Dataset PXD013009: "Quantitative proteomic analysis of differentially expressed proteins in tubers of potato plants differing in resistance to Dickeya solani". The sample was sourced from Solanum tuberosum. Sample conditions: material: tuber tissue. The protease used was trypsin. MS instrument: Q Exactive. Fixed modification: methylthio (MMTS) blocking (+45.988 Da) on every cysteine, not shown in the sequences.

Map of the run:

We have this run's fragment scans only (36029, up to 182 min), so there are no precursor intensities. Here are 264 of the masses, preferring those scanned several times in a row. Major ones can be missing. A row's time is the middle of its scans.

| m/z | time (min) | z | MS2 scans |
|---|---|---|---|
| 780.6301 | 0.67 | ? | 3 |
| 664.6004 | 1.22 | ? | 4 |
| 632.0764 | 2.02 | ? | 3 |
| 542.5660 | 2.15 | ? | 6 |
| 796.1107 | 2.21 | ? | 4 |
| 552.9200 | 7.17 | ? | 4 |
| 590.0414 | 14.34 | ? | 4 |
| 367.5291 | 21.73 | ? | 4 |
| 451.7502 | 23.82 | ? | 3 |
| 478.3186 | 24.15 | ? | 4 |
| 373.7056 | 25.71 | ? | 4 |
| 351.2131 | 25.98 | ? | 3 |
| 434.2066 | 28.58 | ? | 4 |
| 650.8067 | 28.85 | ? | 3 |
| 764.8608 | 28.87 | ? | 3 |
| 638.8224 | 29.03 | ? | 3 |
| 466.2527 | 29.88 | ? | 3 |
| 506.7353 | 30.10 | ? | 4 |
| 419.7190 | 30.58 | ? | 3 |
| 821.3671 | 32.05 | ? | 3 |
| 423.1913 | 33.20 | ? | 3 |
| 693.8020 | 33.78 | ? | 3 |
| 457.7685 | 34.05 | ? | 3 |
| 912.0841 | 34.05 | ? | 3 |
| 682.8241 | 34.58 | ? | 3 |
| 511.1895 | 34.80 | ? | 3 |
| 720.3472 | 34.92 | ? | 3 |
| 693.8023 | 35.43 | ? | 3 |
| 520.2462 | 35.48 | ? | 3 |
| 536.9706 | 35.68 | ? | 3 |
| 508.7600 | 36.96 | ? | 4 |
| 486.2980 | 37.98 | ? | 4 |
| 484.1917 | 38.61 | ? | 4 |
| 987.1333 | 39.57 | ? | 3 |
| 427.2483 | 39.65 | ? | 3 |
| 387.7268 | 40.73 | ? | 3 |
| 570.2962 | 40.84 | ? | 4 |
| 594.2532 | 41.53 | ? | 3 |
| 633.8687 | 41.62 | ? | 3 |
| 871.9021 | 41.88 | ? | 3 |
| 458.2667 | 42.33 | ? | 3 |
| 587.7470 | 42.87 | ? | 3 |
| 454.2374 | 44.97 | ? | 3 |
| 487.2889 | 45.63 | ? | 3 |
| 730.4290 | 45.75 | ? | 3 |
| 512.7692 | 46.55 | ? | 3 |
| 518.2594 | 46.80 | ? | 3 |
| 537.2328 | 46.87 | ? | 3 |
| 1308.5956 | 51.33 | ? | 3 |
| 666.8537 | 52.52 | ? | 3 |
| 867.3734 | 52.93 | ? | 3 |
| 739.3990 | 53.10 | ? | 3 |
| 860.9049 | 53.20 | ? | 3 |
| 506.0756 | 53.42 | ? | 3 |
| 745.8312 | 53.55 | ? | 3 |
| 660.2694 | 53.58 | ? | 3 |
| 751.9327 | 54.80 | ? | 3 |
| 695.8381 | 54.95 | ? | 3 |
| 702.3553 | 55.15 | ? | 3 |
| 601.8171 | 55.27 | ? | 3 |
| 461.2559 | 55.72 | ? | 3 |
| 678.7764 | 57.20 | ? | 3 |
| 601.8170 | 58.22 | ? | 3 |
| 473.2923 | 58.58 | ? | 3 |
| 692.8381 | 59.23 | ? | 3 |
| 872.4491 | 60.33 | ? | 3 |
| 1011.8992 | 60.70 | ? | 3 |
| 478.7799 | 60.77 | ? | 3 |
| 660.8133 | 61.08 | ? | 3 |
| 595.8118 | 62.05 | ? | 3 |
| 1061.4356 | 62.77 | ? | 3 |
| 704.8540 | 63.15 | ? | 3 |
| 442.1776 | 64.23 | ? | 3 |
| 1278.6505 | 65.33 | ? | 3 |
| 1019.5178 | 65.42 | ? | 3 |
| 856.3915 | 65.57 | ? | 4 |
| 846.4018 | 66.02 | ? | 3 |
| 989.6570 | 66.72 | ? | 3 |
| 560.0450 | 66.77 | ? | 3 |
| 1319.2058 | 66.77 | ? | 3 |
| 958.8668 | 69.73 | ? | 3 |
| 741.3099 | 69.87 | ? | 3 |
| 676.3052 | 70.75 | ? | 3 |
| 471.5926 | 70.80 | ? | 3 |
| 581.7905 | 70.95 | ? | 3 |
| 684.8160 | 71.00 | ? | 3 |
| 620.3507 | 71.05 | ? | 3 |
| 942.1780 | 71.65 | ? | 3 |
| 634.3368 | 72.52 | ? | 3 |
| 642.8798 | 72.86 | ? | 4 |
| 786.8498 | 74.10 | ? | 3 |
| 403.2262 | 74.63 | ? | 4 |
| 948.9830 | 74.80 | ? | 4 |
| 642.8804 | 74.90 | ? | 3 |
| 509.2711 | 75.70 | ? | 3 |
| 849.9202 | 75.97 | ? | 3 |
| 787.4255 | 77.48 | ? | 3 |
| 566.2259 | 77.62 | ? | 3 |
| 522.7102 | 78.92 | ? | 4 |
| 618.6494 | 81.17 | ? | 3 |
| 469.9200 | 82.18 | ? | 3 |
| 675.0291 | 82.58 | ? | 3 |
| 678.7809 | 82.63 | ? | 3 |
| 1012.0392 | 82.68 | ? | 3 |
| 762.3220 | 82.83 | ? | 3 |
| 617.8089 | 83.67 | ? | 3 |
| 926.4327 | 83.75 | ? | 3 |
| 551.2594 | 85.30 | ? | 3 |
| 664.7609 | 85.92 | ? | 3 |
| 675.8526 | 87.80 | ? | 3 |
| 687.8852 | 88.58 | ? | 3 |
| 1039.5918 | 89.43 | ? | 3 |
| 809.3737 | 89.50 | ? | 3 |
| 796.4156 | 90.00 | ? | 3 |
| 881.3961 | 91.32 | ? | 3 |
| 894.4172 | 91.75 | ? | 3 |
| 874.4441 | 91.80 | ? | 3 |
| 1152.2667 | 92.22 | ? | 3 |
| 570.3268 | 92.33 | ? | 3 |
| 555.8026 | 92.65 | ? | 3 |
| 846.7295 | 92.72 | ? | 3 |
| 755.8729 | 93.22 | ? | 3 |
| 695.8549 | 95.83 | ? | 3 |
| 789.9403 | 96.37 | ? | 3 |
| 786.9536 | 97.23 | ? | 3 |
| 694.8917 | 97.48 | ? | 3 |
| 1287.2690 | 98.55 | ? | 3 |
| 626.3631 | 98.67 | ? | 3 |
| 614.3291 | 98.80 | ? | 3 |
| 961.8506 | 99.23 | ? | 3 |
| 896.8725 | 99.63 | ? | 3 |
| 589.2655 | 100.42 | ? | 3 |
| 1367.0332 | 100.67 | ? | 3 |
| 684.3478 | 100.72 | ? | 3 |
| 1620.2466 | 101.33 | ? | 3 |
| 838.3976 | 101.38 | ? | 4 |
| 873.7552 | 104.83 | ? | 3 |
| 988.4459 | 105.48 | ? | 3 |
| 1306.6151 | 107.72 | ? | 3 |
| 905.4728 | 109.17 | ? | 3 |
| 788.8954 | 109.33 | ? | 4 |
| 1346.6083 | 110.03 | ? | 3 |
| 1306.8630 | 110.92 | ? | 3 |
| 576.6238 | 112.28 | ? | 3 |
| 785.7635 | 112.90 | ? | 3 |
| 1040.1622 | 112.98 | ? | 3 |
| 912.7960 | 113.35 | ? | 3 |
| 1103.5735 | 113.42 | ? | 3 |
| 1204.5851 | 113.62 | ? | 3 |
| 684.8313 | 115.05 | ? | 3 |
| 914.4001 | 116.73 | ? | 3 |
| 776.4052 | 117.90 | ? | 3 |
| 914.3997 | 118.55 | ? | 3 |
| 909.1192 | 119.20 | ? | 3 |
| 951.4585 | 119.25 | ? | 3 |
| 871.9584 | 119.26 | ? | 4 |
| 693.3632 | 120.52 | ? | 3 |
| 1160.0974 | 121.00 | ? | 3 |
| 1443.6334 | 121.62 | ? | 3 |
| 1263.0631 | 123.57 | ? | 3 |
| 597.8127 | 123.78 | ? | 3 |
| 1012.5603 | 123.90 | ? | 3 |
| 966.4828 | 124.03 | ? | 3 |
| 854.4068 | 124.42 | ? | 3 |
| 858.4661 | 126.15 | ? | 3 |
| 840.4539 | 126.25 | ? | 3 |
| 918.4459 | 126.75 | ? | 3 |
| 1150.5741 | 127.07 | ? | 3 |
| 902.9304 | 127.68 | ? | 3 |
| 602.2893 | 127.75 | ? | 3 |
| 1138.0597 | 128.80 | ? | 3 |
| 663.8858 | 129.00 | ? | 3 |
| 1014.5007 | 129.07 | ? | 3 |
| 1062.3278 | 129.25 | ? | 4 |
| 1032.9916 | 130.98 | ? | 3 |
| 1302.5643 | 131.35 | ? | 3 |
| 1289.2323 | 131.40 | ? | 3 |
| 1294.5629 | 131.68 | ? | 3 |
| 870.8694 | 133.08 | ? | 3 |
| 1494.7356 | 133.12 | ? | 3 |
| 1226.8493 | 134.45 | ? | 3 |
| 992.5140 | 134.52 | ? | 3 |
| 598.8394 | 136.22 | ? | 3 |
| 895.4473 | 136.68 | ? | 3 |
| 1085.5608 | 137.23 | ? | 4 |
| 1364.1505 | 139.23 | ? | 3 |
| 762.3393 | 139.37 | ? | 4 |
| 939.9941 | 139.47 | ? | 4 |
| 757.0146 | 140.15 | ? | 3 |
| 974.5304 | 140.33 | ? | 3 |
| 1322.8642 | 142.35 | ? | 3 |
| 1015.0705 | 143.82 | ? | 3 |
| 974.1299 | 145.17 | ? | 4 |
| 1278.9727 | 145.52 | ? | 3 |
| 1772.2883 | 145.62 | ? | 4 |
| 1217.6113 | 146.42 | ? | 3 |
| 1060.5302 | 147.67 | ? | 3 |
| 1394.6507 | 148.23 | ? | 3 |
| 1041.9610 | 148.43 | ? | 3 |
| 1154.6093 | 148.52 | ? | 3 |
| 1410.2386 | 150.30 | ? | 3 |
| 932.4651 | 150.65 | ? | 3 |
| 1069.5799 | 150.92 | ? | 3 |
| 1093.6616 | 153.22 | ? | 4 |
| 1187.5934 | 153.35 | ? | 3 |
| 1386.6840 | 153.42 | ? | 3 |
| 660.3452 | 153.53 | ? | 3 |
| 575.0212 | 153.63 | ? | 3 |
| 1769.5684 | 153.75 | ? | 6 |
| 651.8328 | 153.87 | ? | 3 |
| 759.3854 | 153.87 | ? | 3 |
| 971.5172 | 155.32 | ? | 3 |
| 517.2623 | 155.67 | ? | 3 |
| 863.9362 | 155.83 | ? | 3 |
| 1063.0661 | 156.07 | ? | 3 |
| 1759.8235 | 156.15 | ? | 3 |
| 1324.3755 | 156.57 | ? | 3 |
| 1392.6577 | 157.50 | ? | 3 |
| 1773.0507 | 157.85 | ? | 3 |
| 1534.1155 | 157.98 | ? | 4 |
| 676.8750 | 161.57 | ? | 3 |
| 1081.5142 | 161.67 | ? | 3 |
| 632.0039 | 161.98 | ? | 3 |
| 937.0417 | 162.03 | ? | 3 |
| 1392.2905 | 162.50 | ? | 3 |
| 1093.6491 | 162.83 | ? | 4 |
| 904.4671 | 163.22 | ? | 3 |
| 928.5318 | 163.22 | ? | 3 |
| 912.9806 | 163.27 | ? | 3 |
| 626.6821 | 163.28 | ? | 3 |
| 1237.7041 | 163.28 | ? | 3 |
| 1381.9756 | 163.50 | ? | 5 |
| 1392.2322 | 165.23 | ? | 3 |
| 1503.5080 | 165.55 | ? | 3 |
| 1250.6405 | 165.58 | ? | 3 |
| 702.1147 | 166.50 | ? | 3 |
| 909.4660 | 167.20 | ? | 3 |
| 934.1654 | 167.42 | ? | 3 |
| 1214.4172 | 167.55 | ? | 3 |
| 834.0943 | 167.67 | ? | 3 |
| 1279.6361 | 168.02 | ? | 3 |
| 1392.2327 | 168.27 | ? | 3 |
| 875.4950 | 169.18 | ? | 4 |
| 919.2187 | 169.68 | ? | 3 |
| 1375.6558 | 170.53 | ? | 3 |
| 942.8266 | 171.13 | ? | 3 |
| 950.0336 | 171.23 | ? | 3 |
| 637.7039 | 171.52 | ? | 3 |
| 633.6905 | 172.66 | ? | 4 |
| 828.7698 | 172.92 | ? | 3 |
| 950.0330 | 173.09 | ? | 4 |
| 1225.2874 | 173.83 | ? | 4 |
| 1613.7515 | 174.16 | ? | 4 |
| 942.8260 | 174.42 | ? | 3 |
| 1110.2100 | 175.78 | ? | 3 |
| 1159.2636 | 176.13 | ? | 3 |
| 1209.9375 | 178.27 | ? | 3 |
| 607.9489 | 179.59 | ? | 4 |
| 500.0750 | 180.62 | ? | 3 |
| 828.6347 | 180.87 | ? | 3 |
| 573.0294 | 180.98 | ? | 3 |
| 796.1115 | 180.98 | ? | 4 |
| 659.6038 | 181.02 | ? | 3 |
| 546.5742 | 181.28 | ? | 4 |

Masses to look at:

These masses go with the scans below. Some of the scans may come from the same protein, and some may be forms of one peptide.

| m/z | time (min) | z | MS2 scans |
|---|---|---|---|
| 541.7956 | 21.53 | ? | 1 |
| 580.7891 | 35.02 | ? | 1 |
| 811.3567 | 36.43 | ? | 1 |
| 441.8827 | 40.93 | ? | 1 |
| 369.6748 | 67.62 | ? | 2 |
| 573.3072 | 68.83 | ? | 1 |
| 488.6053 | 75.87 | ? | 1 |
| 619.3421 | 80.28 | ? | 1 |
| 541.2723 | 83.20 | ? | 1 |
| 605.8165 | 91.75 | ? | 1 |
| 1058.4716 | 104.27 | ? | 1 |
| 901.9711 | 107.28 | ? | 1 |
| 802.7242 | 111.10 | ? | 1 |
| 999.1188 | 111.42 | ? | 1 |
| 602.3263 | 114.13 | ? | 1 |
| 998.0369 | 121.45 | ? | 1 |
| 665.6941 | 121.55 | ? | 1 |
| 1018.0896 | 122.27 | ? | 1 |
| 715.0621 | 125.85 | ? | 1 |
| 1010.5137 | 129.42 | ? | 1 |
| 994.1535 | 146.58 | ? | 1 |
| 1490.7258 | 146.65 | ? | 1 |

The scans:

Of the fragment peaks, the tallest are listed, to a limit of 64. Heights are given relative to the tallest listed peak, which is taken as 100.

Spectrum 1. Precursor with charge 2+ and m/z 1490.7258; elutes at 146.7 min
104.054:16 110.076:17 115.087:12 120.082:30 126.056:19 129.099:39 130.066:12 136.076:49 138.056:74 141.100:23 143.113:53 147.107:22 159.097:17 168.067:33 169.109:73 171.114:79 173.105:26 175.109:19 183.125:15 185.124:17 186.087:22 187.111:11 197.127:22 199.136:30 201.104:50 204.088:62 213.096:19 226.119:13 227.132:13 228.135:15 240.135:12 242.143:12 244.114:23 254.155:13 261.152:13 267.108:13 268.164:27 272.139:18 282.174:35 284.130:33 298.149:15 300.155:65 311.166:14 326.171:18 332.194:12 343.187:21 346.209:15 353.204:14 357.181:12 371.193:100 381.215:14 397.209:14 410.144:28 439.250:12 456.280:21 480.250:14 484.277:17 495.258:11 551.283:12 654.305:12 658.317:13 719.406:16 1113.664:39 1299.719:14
Fragment ions: 261.152 -> y2 +NK, 332.194 -> y3 +A, 495.258 -> y4 +Y, 658.317 -> y5 +Y, 171.114 -> b2 +GL, 300.155 -> b3 +E, 371.193 -> b4 +A, 484.277 -> b5 +I, 456.280 -> a5, 268.164 -> internal APV, 326.171 -> internal IPD, 397.209 -> internal AIPD, 480.250 -> internal PDAPV, 551.283 -> internal PDAPVA, 136.076 -> Y immonium
Possible sequences:
1. GLEAIPDAPVALSSWLSEEELDYYANK | 45%
2. GLEALPDAPVALSSWLSEEELDYYANK | 45%
The sequence fits with Ile and with Leu.
From: soluble epoxide hydrolase (Q41415)

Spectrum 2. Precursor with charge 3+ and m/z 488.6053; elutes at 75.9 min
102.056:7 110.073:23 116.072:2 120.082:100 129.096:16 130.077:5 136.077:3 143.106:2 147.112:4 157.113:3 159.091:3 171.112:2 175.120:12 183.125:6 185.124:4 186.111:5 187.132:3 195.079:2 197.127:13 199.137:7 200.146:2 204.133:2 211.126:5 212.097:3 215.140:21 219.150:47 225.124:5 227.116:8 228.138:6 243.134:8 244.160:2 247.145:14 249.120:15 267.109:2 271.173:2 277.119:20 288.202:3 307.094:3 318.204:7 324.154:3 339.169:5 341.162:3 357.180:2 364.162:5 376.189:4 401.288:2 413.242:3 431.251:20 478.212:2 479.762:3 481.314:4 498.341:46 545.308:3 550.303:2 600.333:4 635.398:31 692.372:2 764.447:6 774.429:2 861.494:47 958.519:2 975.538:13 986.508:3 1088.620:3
Fragment ions: 175.120 -> y1 +R, 288.202 -> y2 +I, 401.288 -> y3 +I, 498.341 -> y4 +P, 635.398 -> y5 +H, 318.204 -> y5(2+), 764.447 -> y6 +E, 861.494 -> y7 +P, 431.251 -> y7(2+), 975.538 -> y8 +N, 1088.620 -> y9 +I, 247.145 -> b2 +VF, 376.189 -> b3 +E, 271.173 -> y2-NH3, 481.314 -> y4-NH3, 958.519 -> y8-NH3, 479.762 -> y8-NH3(2+), 600.333 -> y10-H2O(2+), 219.150 -> a2, 215.140 -> internal EI-CO, 225.124 -> internal EI-H2O, 243.134 -> internal EI, 267.109 -> internal EH, 277.119 -> internal FE, 339.169 -> internal EIN-H2O, 357.180 -> internal EIN, 364.162 -> internal PEH, 102.056 -> E immonium, 110.073 -> H immonium, 120.082 -> F immonium
Possible sequences:
1. VFEINPEHPIIR | 99%
From: Histidine kinase/HSP90-like ATPase domain-containing protein (KY290_031664, A0ABQ7UBF1)

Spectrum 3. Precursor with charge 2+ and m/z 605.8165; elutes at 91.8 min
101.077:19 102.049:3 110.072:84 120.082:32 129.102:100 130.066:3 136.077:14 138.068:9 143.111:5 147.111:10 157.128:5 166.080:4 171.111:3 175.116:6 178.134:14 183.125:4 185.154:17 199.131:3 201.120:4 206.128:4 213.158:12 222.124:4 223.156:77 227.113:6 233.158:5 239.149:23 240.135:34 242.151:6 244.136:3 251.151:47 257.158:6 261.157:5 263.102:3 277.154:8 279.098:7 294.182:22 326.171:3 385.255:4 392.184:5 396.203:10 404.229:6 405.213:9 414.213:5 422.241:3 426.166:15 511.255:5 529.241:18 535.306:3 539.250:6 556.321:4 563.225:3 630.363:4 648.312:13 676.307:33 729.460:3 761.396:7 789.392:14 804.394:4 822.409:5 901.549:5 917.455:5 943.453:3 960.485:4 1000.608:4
Fragment ions: 294.182 -> y2 +KF, 422.241 -> y3 +Q, 960.485 -> y7, 251.151 -> b2 +HI, 414.213 -> b3 +Y, 529.241 -> b4 +D, 676.307 -> b5 +F, 789.392 -> b6 +I, 917.455 -> b7 +Q, 277.154 -> y2-NH3, 404.229 -> y3-H2O, 405.213 -> y3-NH3, 943.453 -> y7-NH3, 396.203 -> b3-H2O, 223.156 -> a2, 648.312 -> a5, 761.396 -> a6, 242.151 -> internal IQ, 263.102 -> internal DF, 279.098 -> internal YD, 392.184 -> internal IYD, 426.166 -> internal YDF, 539.250 -> internal IYDF, 110.072 -> H immonium, 120.082 -> F immonium, 136.077 -> Y immonium
Possible sequences:
1. HIYDFIQKF | 99%
From: soluble epoxide hydrolase (Q41415)

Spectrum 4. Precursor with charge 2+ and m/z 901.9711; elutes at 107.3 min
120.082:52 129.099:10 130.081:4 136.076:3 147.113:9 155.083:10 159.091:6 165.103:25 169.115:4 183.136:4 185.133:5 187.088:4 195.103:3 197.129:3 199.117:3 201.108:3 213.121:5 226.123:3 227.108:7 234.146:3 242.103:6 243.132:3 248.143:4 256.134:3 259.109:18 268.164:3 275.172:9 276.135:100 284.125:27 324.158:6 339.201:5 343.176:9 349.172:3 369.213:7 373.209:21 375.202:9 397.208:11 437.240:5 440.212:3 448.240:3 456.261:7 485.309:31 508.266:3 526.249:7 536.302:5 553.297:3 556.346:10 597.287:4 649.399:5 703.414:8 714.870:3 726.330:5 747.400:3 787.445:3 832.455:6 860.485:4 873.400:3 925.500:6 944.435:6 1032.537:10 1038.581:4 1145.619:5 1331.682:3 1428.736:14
Fragment ions: 147.113 -> y1 +K, 275.172 -> y3 +GA, 485.309 -> y5 +PI, 556.346 -> y6 +A, 703.414 -> y7 +F, 832.455 -> y8 +E, 1032.537 -> y10 +EA, 1145.619 -> y11 +I, 1331.682 -> y13 +GE, 1428.736 -> y14 +P, 714.870 -> y14(2+), 276.135 -> b2 +FQ, 375.202 -> b3 +V, 259.109 -> b2-NH3, 248.143 -> a2, 155.083 -> internal PG, 197.129 -> internal VP, 243.132 -> internal EI, 268.164 -> internal PIG, 284.125 -> internal PGE, 339.201 -> internal APIG, 397.208 -> internal PGEI, 526.249 -> internal PGEIE, 597.287 -> internal PGEIEA, 120.082 -> F immonium
Possible sequences:
1. FQVPGEIEAEFAPIGAK | 99%
From: soluble epoxide hydrolase (Q41415)

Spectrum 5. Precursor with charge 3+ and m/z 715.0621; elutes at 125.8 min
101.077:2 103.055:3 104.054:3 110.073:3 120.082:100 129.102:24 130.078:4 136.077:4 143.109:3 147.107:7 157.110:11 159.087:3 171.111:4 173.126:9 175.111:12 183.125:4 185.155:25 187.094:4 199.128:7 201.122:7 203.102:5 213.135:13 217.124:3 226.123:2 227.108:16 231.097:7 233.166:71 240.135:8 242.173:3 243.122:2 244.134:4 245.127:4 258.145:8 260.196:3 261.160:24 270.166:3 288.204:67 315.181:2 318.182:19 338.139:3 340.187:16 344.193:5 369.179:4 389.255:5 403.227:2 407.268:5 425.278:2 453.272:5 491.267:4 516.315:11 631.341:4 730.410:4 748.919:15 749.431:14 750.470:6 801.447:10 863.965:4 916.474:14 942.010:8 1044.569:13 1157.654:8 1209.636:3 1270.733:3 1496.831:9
Fragment ions: 288.204 -> y2 +IR, 403.227 -> y3 +D, 516.315 -> y4 +L, 631.341 -> y5 +D, 730.410 -> y6 +V, 801.447 -> y7 +A, 916.474 -> y8 +D, 1044.569 -> y9 +K, 1157.654 -> y10 +L, 1270.733 -> y11 +L, 1496.831 -> y13 +PE, 748.919 -> y13(2+), 863.965 -> y15(2+) +TE, 942.010 -> y17(2+) +GV, 261.160 -> b2 +FL, 318.182 -> b3 +G, 157.110 -> y1-H2O, 233.166 -> a2, 171.111 -> internal LG, 201.122 -> internal VT, 203.102 -> internal TE-CO, 231.097 -> internal TE, 240.135 -> internal GVT-H2O, 258.145 -> internal GVT, 340.187 -> internal PEL, 453.272 -> internal PELL, 120.082 -> F immonium
Possible sequences:
1. FLGVTEPELLKDAVDLDIR | 99%
From: Histidine kinase/HSP90-like ATPase domain-containing protein (KY290_031664, A0ABQ7UBF1)

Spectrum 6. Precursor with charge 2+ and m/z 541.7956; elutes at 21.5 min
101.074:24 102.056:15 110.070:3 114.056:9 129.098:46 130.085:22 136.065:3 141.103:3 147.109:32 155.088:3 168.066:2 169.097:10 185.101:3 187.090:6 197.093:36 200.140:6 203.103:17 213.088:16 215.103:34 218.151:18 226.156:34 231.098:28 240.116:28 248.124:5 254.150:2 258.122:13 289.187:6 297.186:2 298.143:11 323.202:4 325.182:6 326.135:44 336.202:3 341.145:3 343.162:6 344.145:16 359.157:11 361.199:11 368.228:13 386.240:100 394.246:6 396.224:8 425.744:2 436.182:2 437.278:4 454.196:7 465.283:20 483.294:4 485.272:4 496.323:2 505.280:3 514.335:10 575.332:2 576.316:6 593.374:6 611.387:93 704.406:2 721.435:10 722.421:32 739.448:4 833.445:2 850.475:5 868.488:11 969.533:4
Fragment ions: 218.151 -> y2 +AK, 289.187 -> y3 +A, 386.240 -> y4 +P, 514.335 -> y5 +K, 611.387 -> y6 +P, 739.448 -> y7 +Q, 868.488 -> y8 +E, 969.533 -> y9 +T, 485.272 -> y9(2+), 114.056 -> b1 +[+42.0106]-A, 215.103 -> b2 +T, 344.145 -> b3 +E, 130.085 -> y1-NH3, 200.140 -> y2-H2O, 368.228 -> y4-H2O, 722.421 -> y7-NH3, 850.475 -> y8-H2O, 425.744 -> y8-H2O(2+), 197.093 -> b2-H2O, 326.135 -> b3-H2O, 454.196 -> b4-H2O, 141.103 -> internal PA-CO, 169.097 -> internal PA, 203.103 -> internal TE-CO, 213.088 -> internal TE-H2O, 226.156 -> internal PK, 231.098 -> internal TE, 341.145 -> internal TEQ-H2O, 359.157 -> internal TEQ, 394.246 -> internal PKPA, 465.283 -> internal PKPAA, 102.056 -> E immonium
Possible sequences:
1. [+42.0106]-ATEQPKPAAK | 99%
From: 26S proteasome complex subunit SEM1 (KY290_018705, A0ABQ7VEZ3)

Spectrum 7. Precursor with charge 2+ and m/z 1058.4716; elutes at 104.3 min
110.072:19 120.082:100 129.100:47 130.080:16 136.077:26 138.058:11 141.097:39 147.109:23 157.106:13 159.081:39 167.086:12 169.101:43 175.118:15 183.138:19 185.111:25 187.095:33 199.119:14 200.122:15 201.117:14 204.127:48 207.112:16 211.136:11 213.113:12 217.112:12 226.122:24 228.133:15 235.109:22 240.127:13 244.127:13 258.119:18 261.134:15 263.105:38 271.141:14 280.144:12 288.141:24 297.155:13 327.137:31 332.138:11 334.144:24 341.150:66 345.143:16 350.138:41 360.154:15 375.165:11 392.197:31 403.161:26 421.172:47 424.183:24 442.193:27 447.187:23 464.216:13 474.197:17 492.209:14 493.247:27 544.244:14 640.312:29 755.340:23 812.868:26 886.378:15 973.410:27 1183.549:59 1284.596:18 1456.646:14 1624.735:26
Fragment ions: 392.197 -> y4, 493.247 -> y5 +T, 640.312 -> y6 +F, 755.340 -> y7 +D, 886.378 -> y8 +M, 973.410 -> y9 +S, 1183.549 -> y11 +PL, 1284.596 -> y12 +T, 1456.646 -> y14 +GD, 1624.735 -> y16 +PA, 812.868 -> y16(2+), 421.172 -> b4, 492.209 -> b5 +A, 403.161 -> b4-H2O, 474.197 -> b5-H2O, 464.216 -> a5, 297.155 -> internal APAG, 345.143 -> internal AGDT, 442.193 -> internal PAGDT, 447.187 -> internal LSMD, 544.244 -> internal PLSMD, 120.082 -> F immonium
Possible sequences:
1. ASFDAPAGDTPLSMDFTGMGK | 99%
From: Beta-galactosidase (LOC102604796, M1AEB9)

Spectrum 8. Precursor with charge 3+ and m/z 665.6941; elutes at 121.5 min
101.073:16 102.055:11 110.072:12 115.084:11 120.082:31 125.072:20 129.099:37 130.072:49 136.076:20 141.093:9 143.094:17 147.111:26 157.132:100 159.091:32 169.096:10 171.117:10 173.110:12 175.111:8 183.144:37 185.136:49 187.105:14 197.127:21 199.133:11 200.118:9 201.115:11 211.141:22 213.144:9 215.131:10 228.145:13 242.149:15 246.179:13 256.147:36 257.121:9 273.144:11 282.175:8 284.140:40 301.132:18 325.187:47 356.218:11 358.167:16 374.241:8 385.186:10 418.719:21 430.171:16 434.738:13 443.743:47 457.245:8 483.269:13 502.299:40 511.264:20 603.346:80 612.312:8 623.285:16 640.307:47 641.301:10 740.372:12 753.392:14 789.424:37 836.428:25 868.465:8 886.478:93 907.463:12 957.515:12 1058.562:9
Fragment ions: 147.111 -> y1 +K, 246.179 -> y2 +V, 374.241 -> y3 +Q, 502.299 -> y5 +GA, 603.346 -> y6 +T, 789.424 -> y7 +W, 886.478 -> y8 +P, 443.743 -> y8(2+), 957.515 -> y9 +A, 1058.562 -> y10 +T, 868.465 -> y8-H2O, 434.738 -> y8-H2O(2+), 157.132 -> a2, 325.187 -> internal PIN, 385.186 -> internal PWT, 430.171 -> internal NWE, 511.264 -> internal PINW, 640.307 -> internal PINWE, 641.301 -> internal PWTGAQ, 753.392 -> internal PINWEL, 102.055 -> E immonium, 159.091 -> W immonium
Possible sequences:
1. ALPINWELTAPWTGAQVK | 99%
From: soluble epoxide hydrolase (Q41415)

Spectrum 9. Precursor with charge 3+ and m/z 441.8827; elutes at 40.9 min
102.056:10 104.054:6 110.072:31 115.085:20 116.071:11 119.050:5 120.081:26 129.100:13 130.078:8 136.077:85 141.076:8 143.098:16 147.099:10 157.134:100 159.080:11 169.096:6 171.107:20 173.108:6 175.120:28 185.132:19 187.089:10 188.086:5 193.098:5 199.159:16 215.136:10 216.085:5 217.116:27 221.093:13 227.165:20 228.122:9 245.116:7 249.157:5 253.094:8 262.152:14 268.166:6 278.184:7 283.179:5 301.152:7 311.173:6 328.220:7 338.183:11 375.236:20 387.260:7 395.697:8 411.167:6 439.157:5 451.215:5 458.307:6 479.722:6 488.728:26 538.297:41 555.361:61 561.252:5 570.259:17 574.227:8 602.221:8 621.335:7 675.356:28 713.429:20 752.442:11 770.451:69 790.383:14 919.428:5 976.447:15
Fragment ions: 175.120 -> y1 +R, 262.152 -> y2 +S, 375.236 -> y3 +I, 538.297 -> y4 +Y, 675.356 -> y5 +H, 338.183 -> y5(2+), 790.383 -> y6 +D, 395.697 -> y6(2+), 919.428 -> y7 +E, 976.447 -> y8 +G, 488.728 -> y8(2+), 570.259 -> y9(2+) +Y, 451.215 -> y7-H2O(2+), 479.722 -> y8-H2O(2+), 561.252 -> y9-H2O(2+), 157.134 -> a2, 193.098 -> internal YG-CO, 221.093 -> internal YG, 253.094 -> internal DH, 439.157 -> internal GEDH, 102.056 -> E immonium, 110.072 -> H immonium, 136.077 -> Y immonium
Possible sequences:
1. AIYGEDHYISR | 99%
From: soluble epoxide hydrolase (Q41415)

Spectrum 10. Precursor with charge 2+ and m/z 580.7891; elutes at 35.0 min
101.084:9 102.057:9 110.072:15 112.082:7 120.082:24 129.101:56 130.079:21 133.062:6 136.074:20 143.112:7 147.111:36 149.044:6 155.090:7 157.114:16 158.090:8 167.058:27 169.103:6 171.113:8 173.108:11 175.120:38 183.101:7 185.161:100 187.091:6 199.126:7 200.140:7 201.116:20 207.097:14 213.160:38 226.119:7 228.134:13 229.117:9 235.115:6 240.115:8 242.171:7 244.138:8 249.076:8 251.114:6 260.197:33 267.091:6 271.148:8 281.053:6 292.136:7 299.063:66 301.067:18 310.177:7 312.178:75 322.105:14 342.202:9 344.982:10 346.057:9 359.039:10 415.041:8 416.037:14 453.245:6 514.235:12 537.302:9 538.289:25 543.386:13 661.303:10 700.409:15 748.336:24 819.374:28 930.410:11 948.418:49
Fragment ions: 175.120 -> y1 +R, 312.178 -> y2 +H, 514.235 -> y4 +SD, 661.303 -> y5 +F, 748.336 -> y6 +S, 819.374 -> y7 +A, 948.418 -> y8 +E, 213.160 -> b2 +LV, 342.202 -> b3 +E, 158.090 -> y1-NH3, 930.410 -> y8-H2O, 110.072 -> H immonium, 120.082 -> F immonium
Possible sequences:
1. LVEASFSDHR | 99%
From: NmrA-like domain-containing protein (KY290_028410, A0ABQ7UHU6)

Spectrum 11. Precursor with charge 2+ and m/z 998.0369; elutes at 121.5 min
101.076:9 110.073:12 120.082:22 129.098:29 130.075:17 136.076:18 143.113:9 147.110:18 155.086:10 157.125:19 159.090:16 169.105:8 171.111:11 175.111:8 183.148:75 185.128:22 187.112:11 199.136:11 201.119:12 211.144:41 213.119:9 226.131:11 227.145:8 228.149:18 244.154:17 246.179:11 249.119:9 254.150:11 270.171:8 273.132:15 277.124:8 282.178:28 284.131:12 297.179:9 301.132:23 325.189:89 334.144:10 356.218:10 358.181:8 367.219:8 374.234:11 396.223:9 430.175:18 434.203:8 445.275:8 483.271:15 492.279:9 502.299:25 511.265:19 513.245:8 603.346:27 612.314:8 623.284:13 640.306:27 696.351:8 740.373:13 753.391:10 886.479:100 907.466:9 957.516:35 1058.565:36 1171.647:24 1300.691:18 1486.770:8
The same neutral mass as scan 8, in a different charge state and at about the same time. Recurring here: that scan's y1, y2, y5, y6, y8, y9 and y10.
Fragment ions: 147.110 -> y1 +K, 246.179 -> y2 +V, 445.275 -> y4 +AQ, 502.299 -> y5 +G, 603.346 -> y6 +T, 886.479 -> y8 +PW, 957.516 -> y9 +A, 1058.565 -> y10 +T, 1171.647 -> y11 +L, 1300.691 -> y12 +E, 1486.770 -> y13 +W, 185.128 -> b2 +AL, 282.178 -> b3 +P, 492.279 -> b5-NH3, 325.189 -> internal PIN, 430.175 -> internal NWE, 511.265 -> internal PINW, 513.245 -> internal PWTGA, 640.306 -> internal PINWE, 753.391 -> internal PINWEL, 159.090 -> W immonium
Possible sequences:
1. ALPINWELTAPWTGAQVK | 99%
From: soluble epoxide hydrolase (Q41415)

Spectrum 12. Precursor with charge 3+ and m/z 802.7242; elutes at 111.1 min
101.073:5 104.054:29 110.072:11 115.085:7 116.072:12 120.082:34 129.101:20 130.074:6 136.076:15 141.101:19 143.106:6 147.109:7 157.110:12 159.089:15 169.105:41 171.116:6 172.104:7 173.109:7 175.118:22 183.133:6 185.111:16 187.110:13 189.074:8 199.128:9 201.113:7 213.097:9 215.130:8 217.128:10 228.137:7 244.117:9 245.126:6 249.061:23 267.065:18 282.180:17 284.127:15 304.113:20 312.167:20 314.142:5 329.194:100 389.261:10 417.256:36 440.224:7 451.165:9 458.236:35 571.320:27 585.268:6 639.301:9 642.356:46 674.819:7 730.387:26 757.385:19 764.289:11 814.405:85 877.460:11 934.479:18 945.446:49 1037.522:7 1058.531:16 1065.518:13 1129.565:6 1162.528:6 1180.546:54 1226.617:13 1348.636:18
Fragment ions: 175.118 -> y1 +R, 329.194 -> y3 +PG, 458.236 -> y4 +E, 571.320 -> y5 +I, 642.356 -> y6 +A, 757.385 -> y7 +D, 814.405 -> y8 +G, 945.446 -> y9 +M, 1058.531 -> y10 +L, 1129.565 -> y11 +A, 1226.617 -> y12 +P, 417.256 -> b3 +RFL, 730.387 -> b6 +PSE, 877.460 -> b7 +F, 934.479 -> b8 +G, 1065.518 -> b9 +M, 1180.546 -> b10 +D, 639.301 -> b11(2+) +P, 1348.636 -> b12 +A, 674.819 -> b12(2+), 157.110 -> y1-H2O, 312.167 -> y3-NH3, 440.224 -> y4-H2O, 1162.528 -> b10-H2O, 389.261 -> a3, 1037.522 -> a9, 282.180 -> internal PAL, 284.127 -> internal DPA, 451.165 -> internal FGMD, 585.268 -> internal PALMGD, 104.054 -> M immonium, 120.082 -> F immonium
Possible sequences:
1. RFLPSEFGMDPALMGDAIEPGR | 99%
From: NmrA-like domain-containing protein (KY290_028410, A0ABQ7UHU6)

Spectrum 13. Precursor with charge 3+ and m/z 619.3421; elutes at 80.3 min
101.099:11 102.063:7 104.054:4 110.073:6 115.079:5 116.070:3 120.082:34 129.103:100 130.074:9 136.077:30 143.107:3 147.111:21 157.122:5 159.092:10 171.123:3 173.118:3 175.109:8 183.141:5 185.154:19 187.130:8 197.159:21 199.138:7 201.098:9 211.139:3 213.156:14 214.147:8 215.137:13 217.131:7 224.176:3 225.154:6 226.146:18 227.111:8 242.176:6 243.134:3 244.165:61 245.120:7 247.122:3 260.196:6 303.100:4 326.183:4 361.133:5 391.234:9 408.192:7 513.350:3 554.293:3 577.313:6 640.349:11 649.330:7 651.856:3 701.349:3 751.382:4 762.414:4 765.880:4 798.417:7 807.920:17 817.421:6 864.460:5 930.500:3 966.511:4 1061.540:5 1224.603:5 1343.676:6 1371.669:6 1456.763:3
Fragment ions: 147.111 -> y1 +K, 244.165 -> y2 +P, 391.234 -> y3 +F, 554.293 -> y4 +Y, 798.417 -> y6 +PF, 966.511 -> y8 +PA, 751.382 -> y12(2+), 807.920 -> y13(2+) +L, 864.460 -> y14(2+) +I, 651.856 -> b11(2+), 129.103 -> y1-H2O, 224.176 -> b2-H2O, 408.192 -> internal PFY, 120.082 -> F immonium, 136.077 -> Y immonium
Possible sequences:
1. KILTYRDPAPFYFPK | 99%
From: soluble epoxide hydrolase (Q41415)

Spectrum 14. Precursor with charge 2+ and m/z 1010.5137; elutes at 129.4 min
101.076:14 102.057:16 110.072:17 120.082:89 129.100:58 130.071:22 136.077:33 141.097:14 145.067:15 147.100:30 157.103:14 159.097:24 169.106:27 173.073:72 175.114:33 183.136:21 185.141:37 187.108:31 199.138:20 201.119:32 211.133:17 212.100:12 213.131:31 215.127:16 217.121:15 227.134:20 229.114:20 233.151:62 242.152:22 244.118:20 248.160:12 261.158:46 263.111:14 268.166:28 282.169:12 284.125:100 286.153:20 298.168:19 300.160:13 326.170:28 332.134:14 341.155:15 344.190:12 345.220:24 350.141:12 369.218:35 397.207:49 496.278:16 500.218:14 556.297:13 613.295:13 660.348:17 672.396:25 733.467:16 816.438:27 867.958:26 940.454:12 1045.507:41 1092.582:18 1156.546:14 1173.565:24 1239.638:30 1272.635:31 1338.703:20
Fragment ions: 660.348 -> y5, 816.438 -> y7 +GV, 1045.507 -> y10 +GGD, 1173.565 -> y11 +Q, 1272.635 -> y12 +V, 187.108 -> b2 +VS, 1156.546 -> y11-NH3, 268.166 -> b3-H2O, 102.057 -> E immonium, 120.082 -> F immonium
Possible sequences:
1. VSVFDSIVQGGDGVWEGLR | 90%
From: Branched-chain-amino-acid aminotransferase-like protein 1 (KY290_002565, A0ABQ7WQF3)

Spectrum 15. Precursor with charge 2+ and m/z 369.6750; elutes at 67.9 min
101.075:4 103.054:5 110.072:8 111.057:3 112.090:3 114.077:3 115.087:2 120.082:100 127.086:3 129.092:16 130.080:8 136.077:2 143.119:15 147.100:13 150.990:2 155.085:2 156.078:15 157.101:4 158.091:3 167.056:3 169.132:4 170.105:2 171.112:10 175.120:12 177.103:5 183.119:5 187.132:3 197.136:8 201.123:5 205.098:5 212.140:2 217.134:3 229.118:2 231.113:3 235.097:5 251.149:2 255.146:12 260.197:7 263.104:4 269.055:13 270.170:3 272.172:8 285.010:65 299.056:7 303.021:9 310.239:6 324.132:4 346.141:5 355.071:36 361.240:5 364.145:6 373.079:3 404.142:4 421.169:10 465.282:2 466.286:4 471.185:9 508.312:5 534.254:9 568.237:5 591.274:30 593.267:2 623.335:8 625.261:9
Fragment ions: no assignments
Possible sequences: no confident match

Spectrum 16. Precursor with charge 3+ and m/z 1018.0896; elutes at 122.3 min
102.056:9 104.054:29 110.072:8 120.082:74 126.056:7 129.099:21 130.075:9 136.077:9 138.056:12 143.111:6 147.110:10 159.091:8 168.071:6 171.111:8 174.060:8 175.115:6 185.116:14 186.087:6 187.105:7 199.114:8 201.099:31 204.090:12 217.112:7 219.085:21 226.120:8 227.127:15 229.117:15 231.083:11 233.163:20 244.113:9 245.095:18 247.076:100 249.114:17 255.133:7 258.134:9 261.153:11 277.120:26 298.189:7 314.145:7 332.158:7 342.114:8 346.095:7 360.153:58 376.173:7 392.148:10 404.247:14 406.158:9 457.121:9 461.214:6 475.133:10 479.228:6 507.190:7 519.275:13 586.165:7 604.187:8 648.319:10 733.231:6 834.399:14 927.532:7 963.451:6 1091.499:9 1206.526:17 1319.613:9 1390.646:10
Fragment ions: 404.247 -> y3 +KEK, 519.275 -> y4 +D, 648.319 -> y5 +E, 834.399 -> y6 +W, 963.451 -> y7 +E, 1091.499 -> y8 +Q, 1206.526 -> y9 +D, 1319.613 -> y10 +I, 1390.646 -> y11 +A, 247.076 -> b2 +MD, 360.153 -> b3 +L, 332.158 -> a3, 229.117 -> internal DL, 277.120 -> internal FE, 392.148 -> internal FED, 406.158 -> internal EFE, 475.133 -> internal EDDD, 102.056 -> E immonium, 104.054 -> M immonium, 120.082 -> F immonium, 159.091 -> W immonium
Possible sequences:
1. MDLFEDDDEFEEFAIDQEWEDKEK | 90%
From: 26S proteasome complex subunit SEM1 (KY290_018705, A0ABQ7VEZ3)

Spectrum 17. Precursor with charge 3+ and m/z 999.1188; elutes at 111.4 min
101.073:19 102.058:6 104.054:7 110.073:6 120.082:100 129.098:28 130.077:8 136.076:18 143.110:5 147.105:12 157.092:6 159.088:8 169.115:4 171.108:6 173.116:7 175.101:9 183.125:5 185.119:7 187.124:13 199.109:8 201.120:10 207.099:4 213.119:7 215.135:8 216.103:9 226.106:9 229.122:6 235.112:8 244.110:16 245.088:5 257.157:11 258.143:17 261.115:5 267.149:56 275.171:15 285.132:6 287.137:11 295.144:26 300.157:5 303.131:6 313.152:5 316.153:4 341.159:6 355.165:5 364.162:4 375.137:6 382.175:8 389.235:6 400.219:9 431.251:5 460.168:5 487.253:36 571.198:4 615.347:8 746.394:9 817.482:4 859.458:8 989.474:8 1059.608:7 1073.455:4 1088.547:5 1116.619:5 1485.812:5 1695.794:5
Fragment ions: 275.171 -> y2 +QK, 487.253 -> y4 +PD, 615.347 -> y5 +K, 746.394 -> y6 +M, 989.474 -> y8 +EN, 1088.547 -> y9 +V, 1695.794 -> y14, 295.144 -> b2 +FF, 382.175 -> b3 +S, 258.143 -> y2-NH3, 364.162 -> b3-H2O, 267.149 -> a2, 303.131 -> internal SSQ, 316.153 -> internal SLD, 375.137 -> internal NEM, 460.168 -> internal SENE, 104.054 -> M immonium, 120.082 -> F immonium, 136.076 -> Y immonium
Possible sequences:
1. FFSSQSENEMISLDEYVENMKPDQK | 90%
From: Histidine kinase/HSP90-like ATPase domain-containing protein (KY290_031664, A0ABQ7UBF1)

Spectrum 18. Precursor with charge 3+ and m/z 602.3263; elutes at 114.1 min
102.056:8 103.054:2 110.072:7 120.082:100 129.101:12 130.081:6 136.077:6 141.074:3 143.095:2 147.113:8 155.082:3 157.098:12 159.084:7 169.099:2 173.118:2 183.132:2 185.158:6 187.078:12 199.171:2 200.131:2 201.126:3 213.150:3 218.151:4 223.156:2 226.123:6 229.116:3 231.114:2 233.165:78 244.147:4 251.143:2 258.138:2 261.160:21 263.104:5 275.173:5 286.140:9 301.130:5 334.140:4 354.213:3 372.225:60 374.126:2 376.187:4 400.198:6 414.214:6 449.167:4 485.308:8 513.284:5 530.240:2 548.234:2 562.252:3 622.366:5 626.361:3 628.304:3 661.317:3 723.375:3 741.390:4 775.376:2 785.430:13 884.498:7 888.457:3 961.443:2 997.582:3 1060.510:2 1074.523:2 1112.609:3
Fragment ions: 147.113 -> y1 +K, 218.151 -> y2 +A, 275.173 -> y3 +G, 372.225 -> y4 +P, 485.308 -> y5 +I, 622.366 -> y6 +H, 785.430 -> y7 +Y, 884.498 -> y8 +V, 997.582 -> y9 +L, 1112.609 -> y10 +D, 723.375 -> y13(2+) +GEF, 261.160 -> b2 +FI, 129.101 -> y1-H2O, 201.126 -> y2-NH3, 354.213 -> y4-H2O, 233.165 -> a2, 155.082 -> internal PG, 157.098 -> internal VG, 229.116 -> internal DL, 263.104 -> internal FD, 286.140 -> internal VGE, 301.130 -> internal YH, 334.140 -> internal GEF, 376.187 -> internal FDL, 400.198 -> internal VYH, 414.214 -> internal YHI, 449.167 -> internal GEFD, 513.284 -> internal LVYH, 102.056 -> E immonium, 110.072 -> H immonium, 120.082 -> F immonium, 136.077 -> Y immonium
Possible sequences:
1. FIVGEFDLVYHIPGAK | 99%
From: soluble epoxide hydrolase (Q41415)

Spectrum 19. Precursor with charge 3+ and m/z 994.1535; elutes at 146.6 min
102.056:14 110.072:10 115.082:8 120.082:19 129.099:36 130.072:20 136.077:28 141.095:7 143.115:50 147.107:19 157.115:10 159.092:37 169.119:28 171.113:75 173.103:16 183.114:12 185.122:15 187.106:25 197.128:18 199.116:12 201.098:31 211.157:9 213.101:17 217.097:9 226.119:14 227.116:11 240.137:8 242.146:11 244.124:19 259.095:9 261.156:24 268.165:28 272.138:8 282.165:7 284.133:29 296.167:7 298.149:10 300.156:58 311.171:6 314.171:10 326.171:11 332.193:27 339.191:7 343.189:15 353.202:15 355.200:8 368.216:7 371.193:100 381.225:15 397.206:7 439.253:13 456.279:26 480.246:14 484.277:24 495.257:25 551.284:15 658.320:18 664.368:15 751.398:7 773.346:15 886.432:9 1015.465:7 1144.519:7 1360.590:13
Fragment ions: 261.156 -> y2 +NK, 332.193 -> y3 +A, 495.257 -> y4 +Y, 658.320 -> y5 +Y, 773.346 -> y6 +D, 886.432 -> y7 +L, 1015.465 -> y8 +E, 1144.519 -> y9 +E, 1360.590 -> y11 +SE, 171.113 -> b2 +GL, 300.156 -> b3 +E, 371.193 -> b4 +A, 484.277 -> b5 +I, 456.279 -> a5, 197.128 -> internal PV, 259.095 -> internal EE, 268.165 -> internal APV, 314.171 -> internal LEA, 326.171 -> internal IPD, 397.206 -> internal AIPD, 480.246 -> internal PDAPV, 551.284 -> internal PDAPVA, 102.056 -> E immonium, 136.077 -> Y immonium, 159.092 -> W immonium
Possible sequences:
1. GLEAIPDAPVALSSWLSEEELDYYANK | 50%
2. GLEALPDAPVALSSWLSEEELDYYANK | 50%
The sequence fits with Ile and with Leu.
From: soluble epoxide hydrolase (Q41415)

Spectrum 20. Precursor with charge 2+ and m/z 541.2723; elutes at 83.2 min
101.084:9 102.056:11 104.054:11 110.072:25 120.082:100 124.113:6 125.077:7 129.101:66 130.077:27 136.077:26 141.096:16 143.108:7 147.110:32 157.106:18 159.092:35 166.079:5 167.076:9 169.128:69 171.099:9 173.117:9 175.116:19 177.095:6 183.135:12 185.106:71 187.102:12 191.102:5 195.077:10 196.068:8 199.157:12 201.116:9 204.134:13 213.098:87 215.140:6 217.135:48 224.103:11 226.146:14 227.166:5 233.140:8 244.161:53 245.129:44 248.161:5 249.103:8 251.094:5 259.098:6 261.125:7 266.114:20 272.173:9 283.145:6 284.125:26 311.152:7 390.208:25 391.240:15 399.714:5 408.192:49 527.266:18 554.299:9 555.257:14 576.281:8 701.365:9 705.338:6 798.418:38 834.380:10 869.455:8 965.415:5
Relative to scan 13, this peptide measures about 774.47 Da lighter. Recurring here: scan 13's y1, y2, y3, y4 and y6.
Fragment ions: 147.110 -> y1 +K, 244.161 -> y2 +P, 391.240 -> y3 +F, 554.299 -> y4 +Y, 701.365 -> y5 +F, 798.418 -> y6 +P, 399.714 -> y6(2+), 869.455 -> y7 +A, 284.125 -> b3 +DPA, 129.101 -> y1-H2O, 195.077 -> b2-H2O, 266.114 -> b3-H2O, 408.192 -> internal PFY, 555.257 -> internal PFYF, 576.281 -> internal PAPFY, 120.082 -> F immonium, 136.077 -> Y immonium
Possible sequences:
1. DPAPFYFPK | 98%
From: soluble epoxide hydrolase (Q41415)

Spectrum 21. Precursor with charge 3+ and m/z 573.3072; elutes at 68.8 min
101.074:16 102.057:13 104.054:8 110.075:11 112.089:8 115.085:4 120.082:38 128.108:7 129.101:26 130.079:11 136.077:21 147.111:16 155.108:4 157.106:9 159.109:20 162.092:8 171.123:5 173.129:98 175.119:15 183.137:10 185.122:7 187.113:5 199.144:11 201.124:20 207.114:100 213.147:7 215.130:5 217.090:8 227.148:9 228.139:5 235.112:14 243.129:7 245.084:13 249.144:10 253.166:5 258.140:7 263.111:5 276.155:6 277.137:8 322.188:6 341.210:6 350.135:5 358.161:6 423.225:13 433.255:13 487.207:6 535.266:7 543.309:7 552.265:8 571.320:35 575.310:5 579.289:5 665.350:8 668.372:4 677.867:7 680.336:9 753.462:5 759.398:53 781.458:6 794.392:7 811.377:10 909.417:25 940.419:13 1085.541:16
Fragment ions: 175.119 -> y1 +R, 535.266 -> y4 +MTQ, 1085.541 -> y9, 677.867 -> y11(2+) +LR, 759.398 -> y12(2+) +Y, 201.124 -> b2 +TV, 173.129 -> a2, 433.255 -> internal YLR, 104.054 -> M immonium, 136.077 -> Y immonium
Possible sequences:
1. TVYLRPPENIMTQR | 90%
From: NmrA-like domain-containing protein (KY290_028410, A0ABQ7UHU6)
Looks chimeric with: SFDEIEFEK (2+), giving 276.155 -> y2, 350.135 -> b3, 423.225 -> y3, 552.265 -> y4, 665.350 -> y5, 794.392 -> y6, 909.417 -> y7

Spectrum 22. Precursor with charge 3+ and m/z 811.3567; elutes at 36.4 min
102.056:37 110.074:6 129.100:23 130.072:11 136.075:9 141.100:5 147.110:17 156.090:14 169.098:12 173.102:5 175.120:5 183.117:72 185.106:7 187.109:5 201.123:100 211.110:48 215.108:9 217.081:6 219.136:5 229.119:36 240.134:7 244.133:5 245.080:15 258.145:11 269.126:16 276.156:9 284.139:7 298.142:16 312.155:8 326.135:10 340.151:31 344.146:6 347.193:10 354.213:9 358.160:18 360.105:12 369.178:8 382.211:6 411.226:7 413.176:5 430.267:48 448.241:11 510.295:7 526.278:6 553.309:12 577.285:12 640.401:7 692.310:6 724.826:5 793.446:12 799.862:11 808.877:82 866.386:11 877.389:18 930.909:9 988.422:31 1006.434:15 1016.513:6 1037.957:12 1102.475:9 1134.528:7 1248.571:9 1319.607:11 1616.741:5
Fragment ions: 276.156 -> y2 +EK, 347.193 -> y3 +A, 448.241 -> y4 +T, 577.285 -> y5 +E, 692.310 -> y6 +D, 877.389 -> y8 +GQ, 1006.434 -> y9 +E, 1134.528 -> y10 +K, 1248.571 -> y11 +N, 1319.607 -> y12 +A, 724.826 -> y13(2+) +E, 1616.741 -> y15 +PA, 808.877 -> y15(2+), 866.386 -> y16(2+) +D, 930.909 -> y17(2+) +E, 988.422 -> y18(2+) +D, 1037.957 -> y19(2+) +V, 1102.475 -> y20(2+) +E, 229.119 -> b2 +EV, 358.160 -> b3 +E, 258.145 -> y2-H2O, 799.862 -> y15-H2O(2+), 211.110 -> b2-H2O, 340.151 -> b3-H2O, 102.056 -> a1, 201.123 -> a2, 169.098 -> internal PA, 298.142 -> internal PAE, 326.135 -> internal EVD-H2O, 344.146 -> internal EVD, 360.105 -> internal DED, 369.178 -> internal PAEA
Possible sequences:
1. EVEVDEDPAEANKEGQDETAEK | 99%
From: Histidine kinase/HSP90-like ATPase domain-containing protein (KY290_031664, A0ABQ7UBF1)

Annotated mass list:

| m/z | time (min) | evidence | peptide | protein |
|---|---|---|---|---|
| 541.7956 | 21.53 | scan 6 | [+42.0106]-ATEQPKPAAK | 26S proteasome complex subunit SEM1 (A0ABQ7VEZ3) |
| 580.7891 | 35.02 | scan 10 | LVEASFSDHR | NmrA-like domain-containing protein (A0ABQ7UHU6) |
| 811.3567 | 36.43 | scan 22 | EVEVDEDPAEANKEGQDETAEK | Histidine kinase/HSP90-like ATPase domain-containing protein (A0ABQ7UBF1) |
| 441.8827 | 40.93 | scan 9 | AIYGEDHYISR | soluble epoxide hydrolase (Q41415) |
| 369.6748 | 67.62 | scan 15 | unknown | - |
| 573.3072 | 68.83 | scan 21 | TVYLRPPENIMTQR | NmrA-like domain-containing protein (A0ABQ7UHU6) |
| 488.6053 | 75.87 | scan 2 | VFEINPEHPIIR | Histidine kinase/HSP90-like ATPase domain-containing protein (A0ABQ7UBF1) |
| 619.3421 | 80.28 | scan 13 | KILTYRDPAPFYFPK | soluble epoxide hydrolase (Q41415) |
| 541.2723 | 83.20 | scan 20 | DPAPFYFPK | soluble epoxide hydrolase (Q41415) |
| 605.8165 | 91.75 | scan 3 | HIYDFIQKF | soluble epoxide hydrolase (Q41415) |
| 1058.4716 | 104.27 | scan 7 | ASFDAPAGDTPLSMDFTGMGK | Beta-galactosidase (M1AEB9) |
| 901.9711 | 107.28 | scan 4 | FQVPGEIEAEFAPIGAK | soluble epoxide hydrolase (Q41415) |
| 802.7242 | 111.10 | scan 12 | RFLPSEFGMDPALMGDAIEPGR | NmrA-like domain-containing protein (A0ABQ7UHU6) |
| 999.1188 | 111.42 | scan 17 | FFSSQSENEMISLDEYVENMKPDQK | Histidine kinase/HSP90-like ATPase domain-containing protein (A0ABQ7UBF1) |
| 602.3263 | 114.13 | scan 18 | FIVGEFDLVYHIPGAK | soluble epoxide hydrolase (Q41415) |
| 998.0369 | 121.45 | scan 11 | ALPINWELTAPWTGAQVK | soluble epoxide hydrolase (Q41415) |
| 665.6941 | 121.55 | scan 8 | ALPINWELTAPWTGAQVK | soluble epoxide hydrolase (Q41415) |
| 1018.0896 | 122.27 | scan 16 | MDLFEDDDEFEEFAIDQEWEDKEK | 26S proteasome complex subunit SEM1 (A0ABQ7VEZ3) |
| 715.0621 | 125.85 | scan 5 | FLGVTEPELLKDAVDLDIR | Histidine kinase/HSP90-like ATPase domain-containing protein (A0ABQ7UBF1) |
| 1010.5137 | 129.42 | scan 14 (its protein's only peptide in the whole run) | VSVFDSIVQGGDGVWEGLR | Branched-chain-amino-acid aminotransferase-like protein 1 (A0ABQ7WQF3) (rests on one peptide) |
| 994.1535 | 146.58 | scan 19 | GLEAIPDAPVALSSWLSEEELDYYANK (I or L uncertain) | soluble epoxide hydrolase (Q41415) |
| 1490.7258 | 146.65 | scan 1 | GLEAIPDAPVALSSWLSEEELDYYANK (I or L uncertain) | soluble epoxide hydrolase (Q41415) |

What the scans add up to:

- Scans 1, 3, 4, 8, 9, 11, 13, 18, 19 and 20: 8 peptides of soluble epoxide hydrolase (Q41415). These scans cover residues 147-174, 179-193, 196-222, 237-254, 259-274 and 313-321 of its 321 residues.
- Scans 2, 5, 17 and 22: 4 peptides of Histidine kinase/HSP90-like ATPase domain-containing protein (KY290_031664, A0ABQ7UBF1). These scans cover residues 134-152, 310-331, 527-551 and 693-704 of its 794 residues.
- Scans 6 and 16: 2 peptides of 26S proteasome complex subunit SEM1 (KY290_018705, A0ABQ7VEZ3). These scans cover residues 2-11 and 15-38 of its 74 residues.
- Scans 10, 12 and 21: 3 peptides of NmrA-like domain-containing protein (KY290_028410, A0ABQ7UHU6). These scans cover residues 58-67, 111-132 and 216-229 of its 313 residues.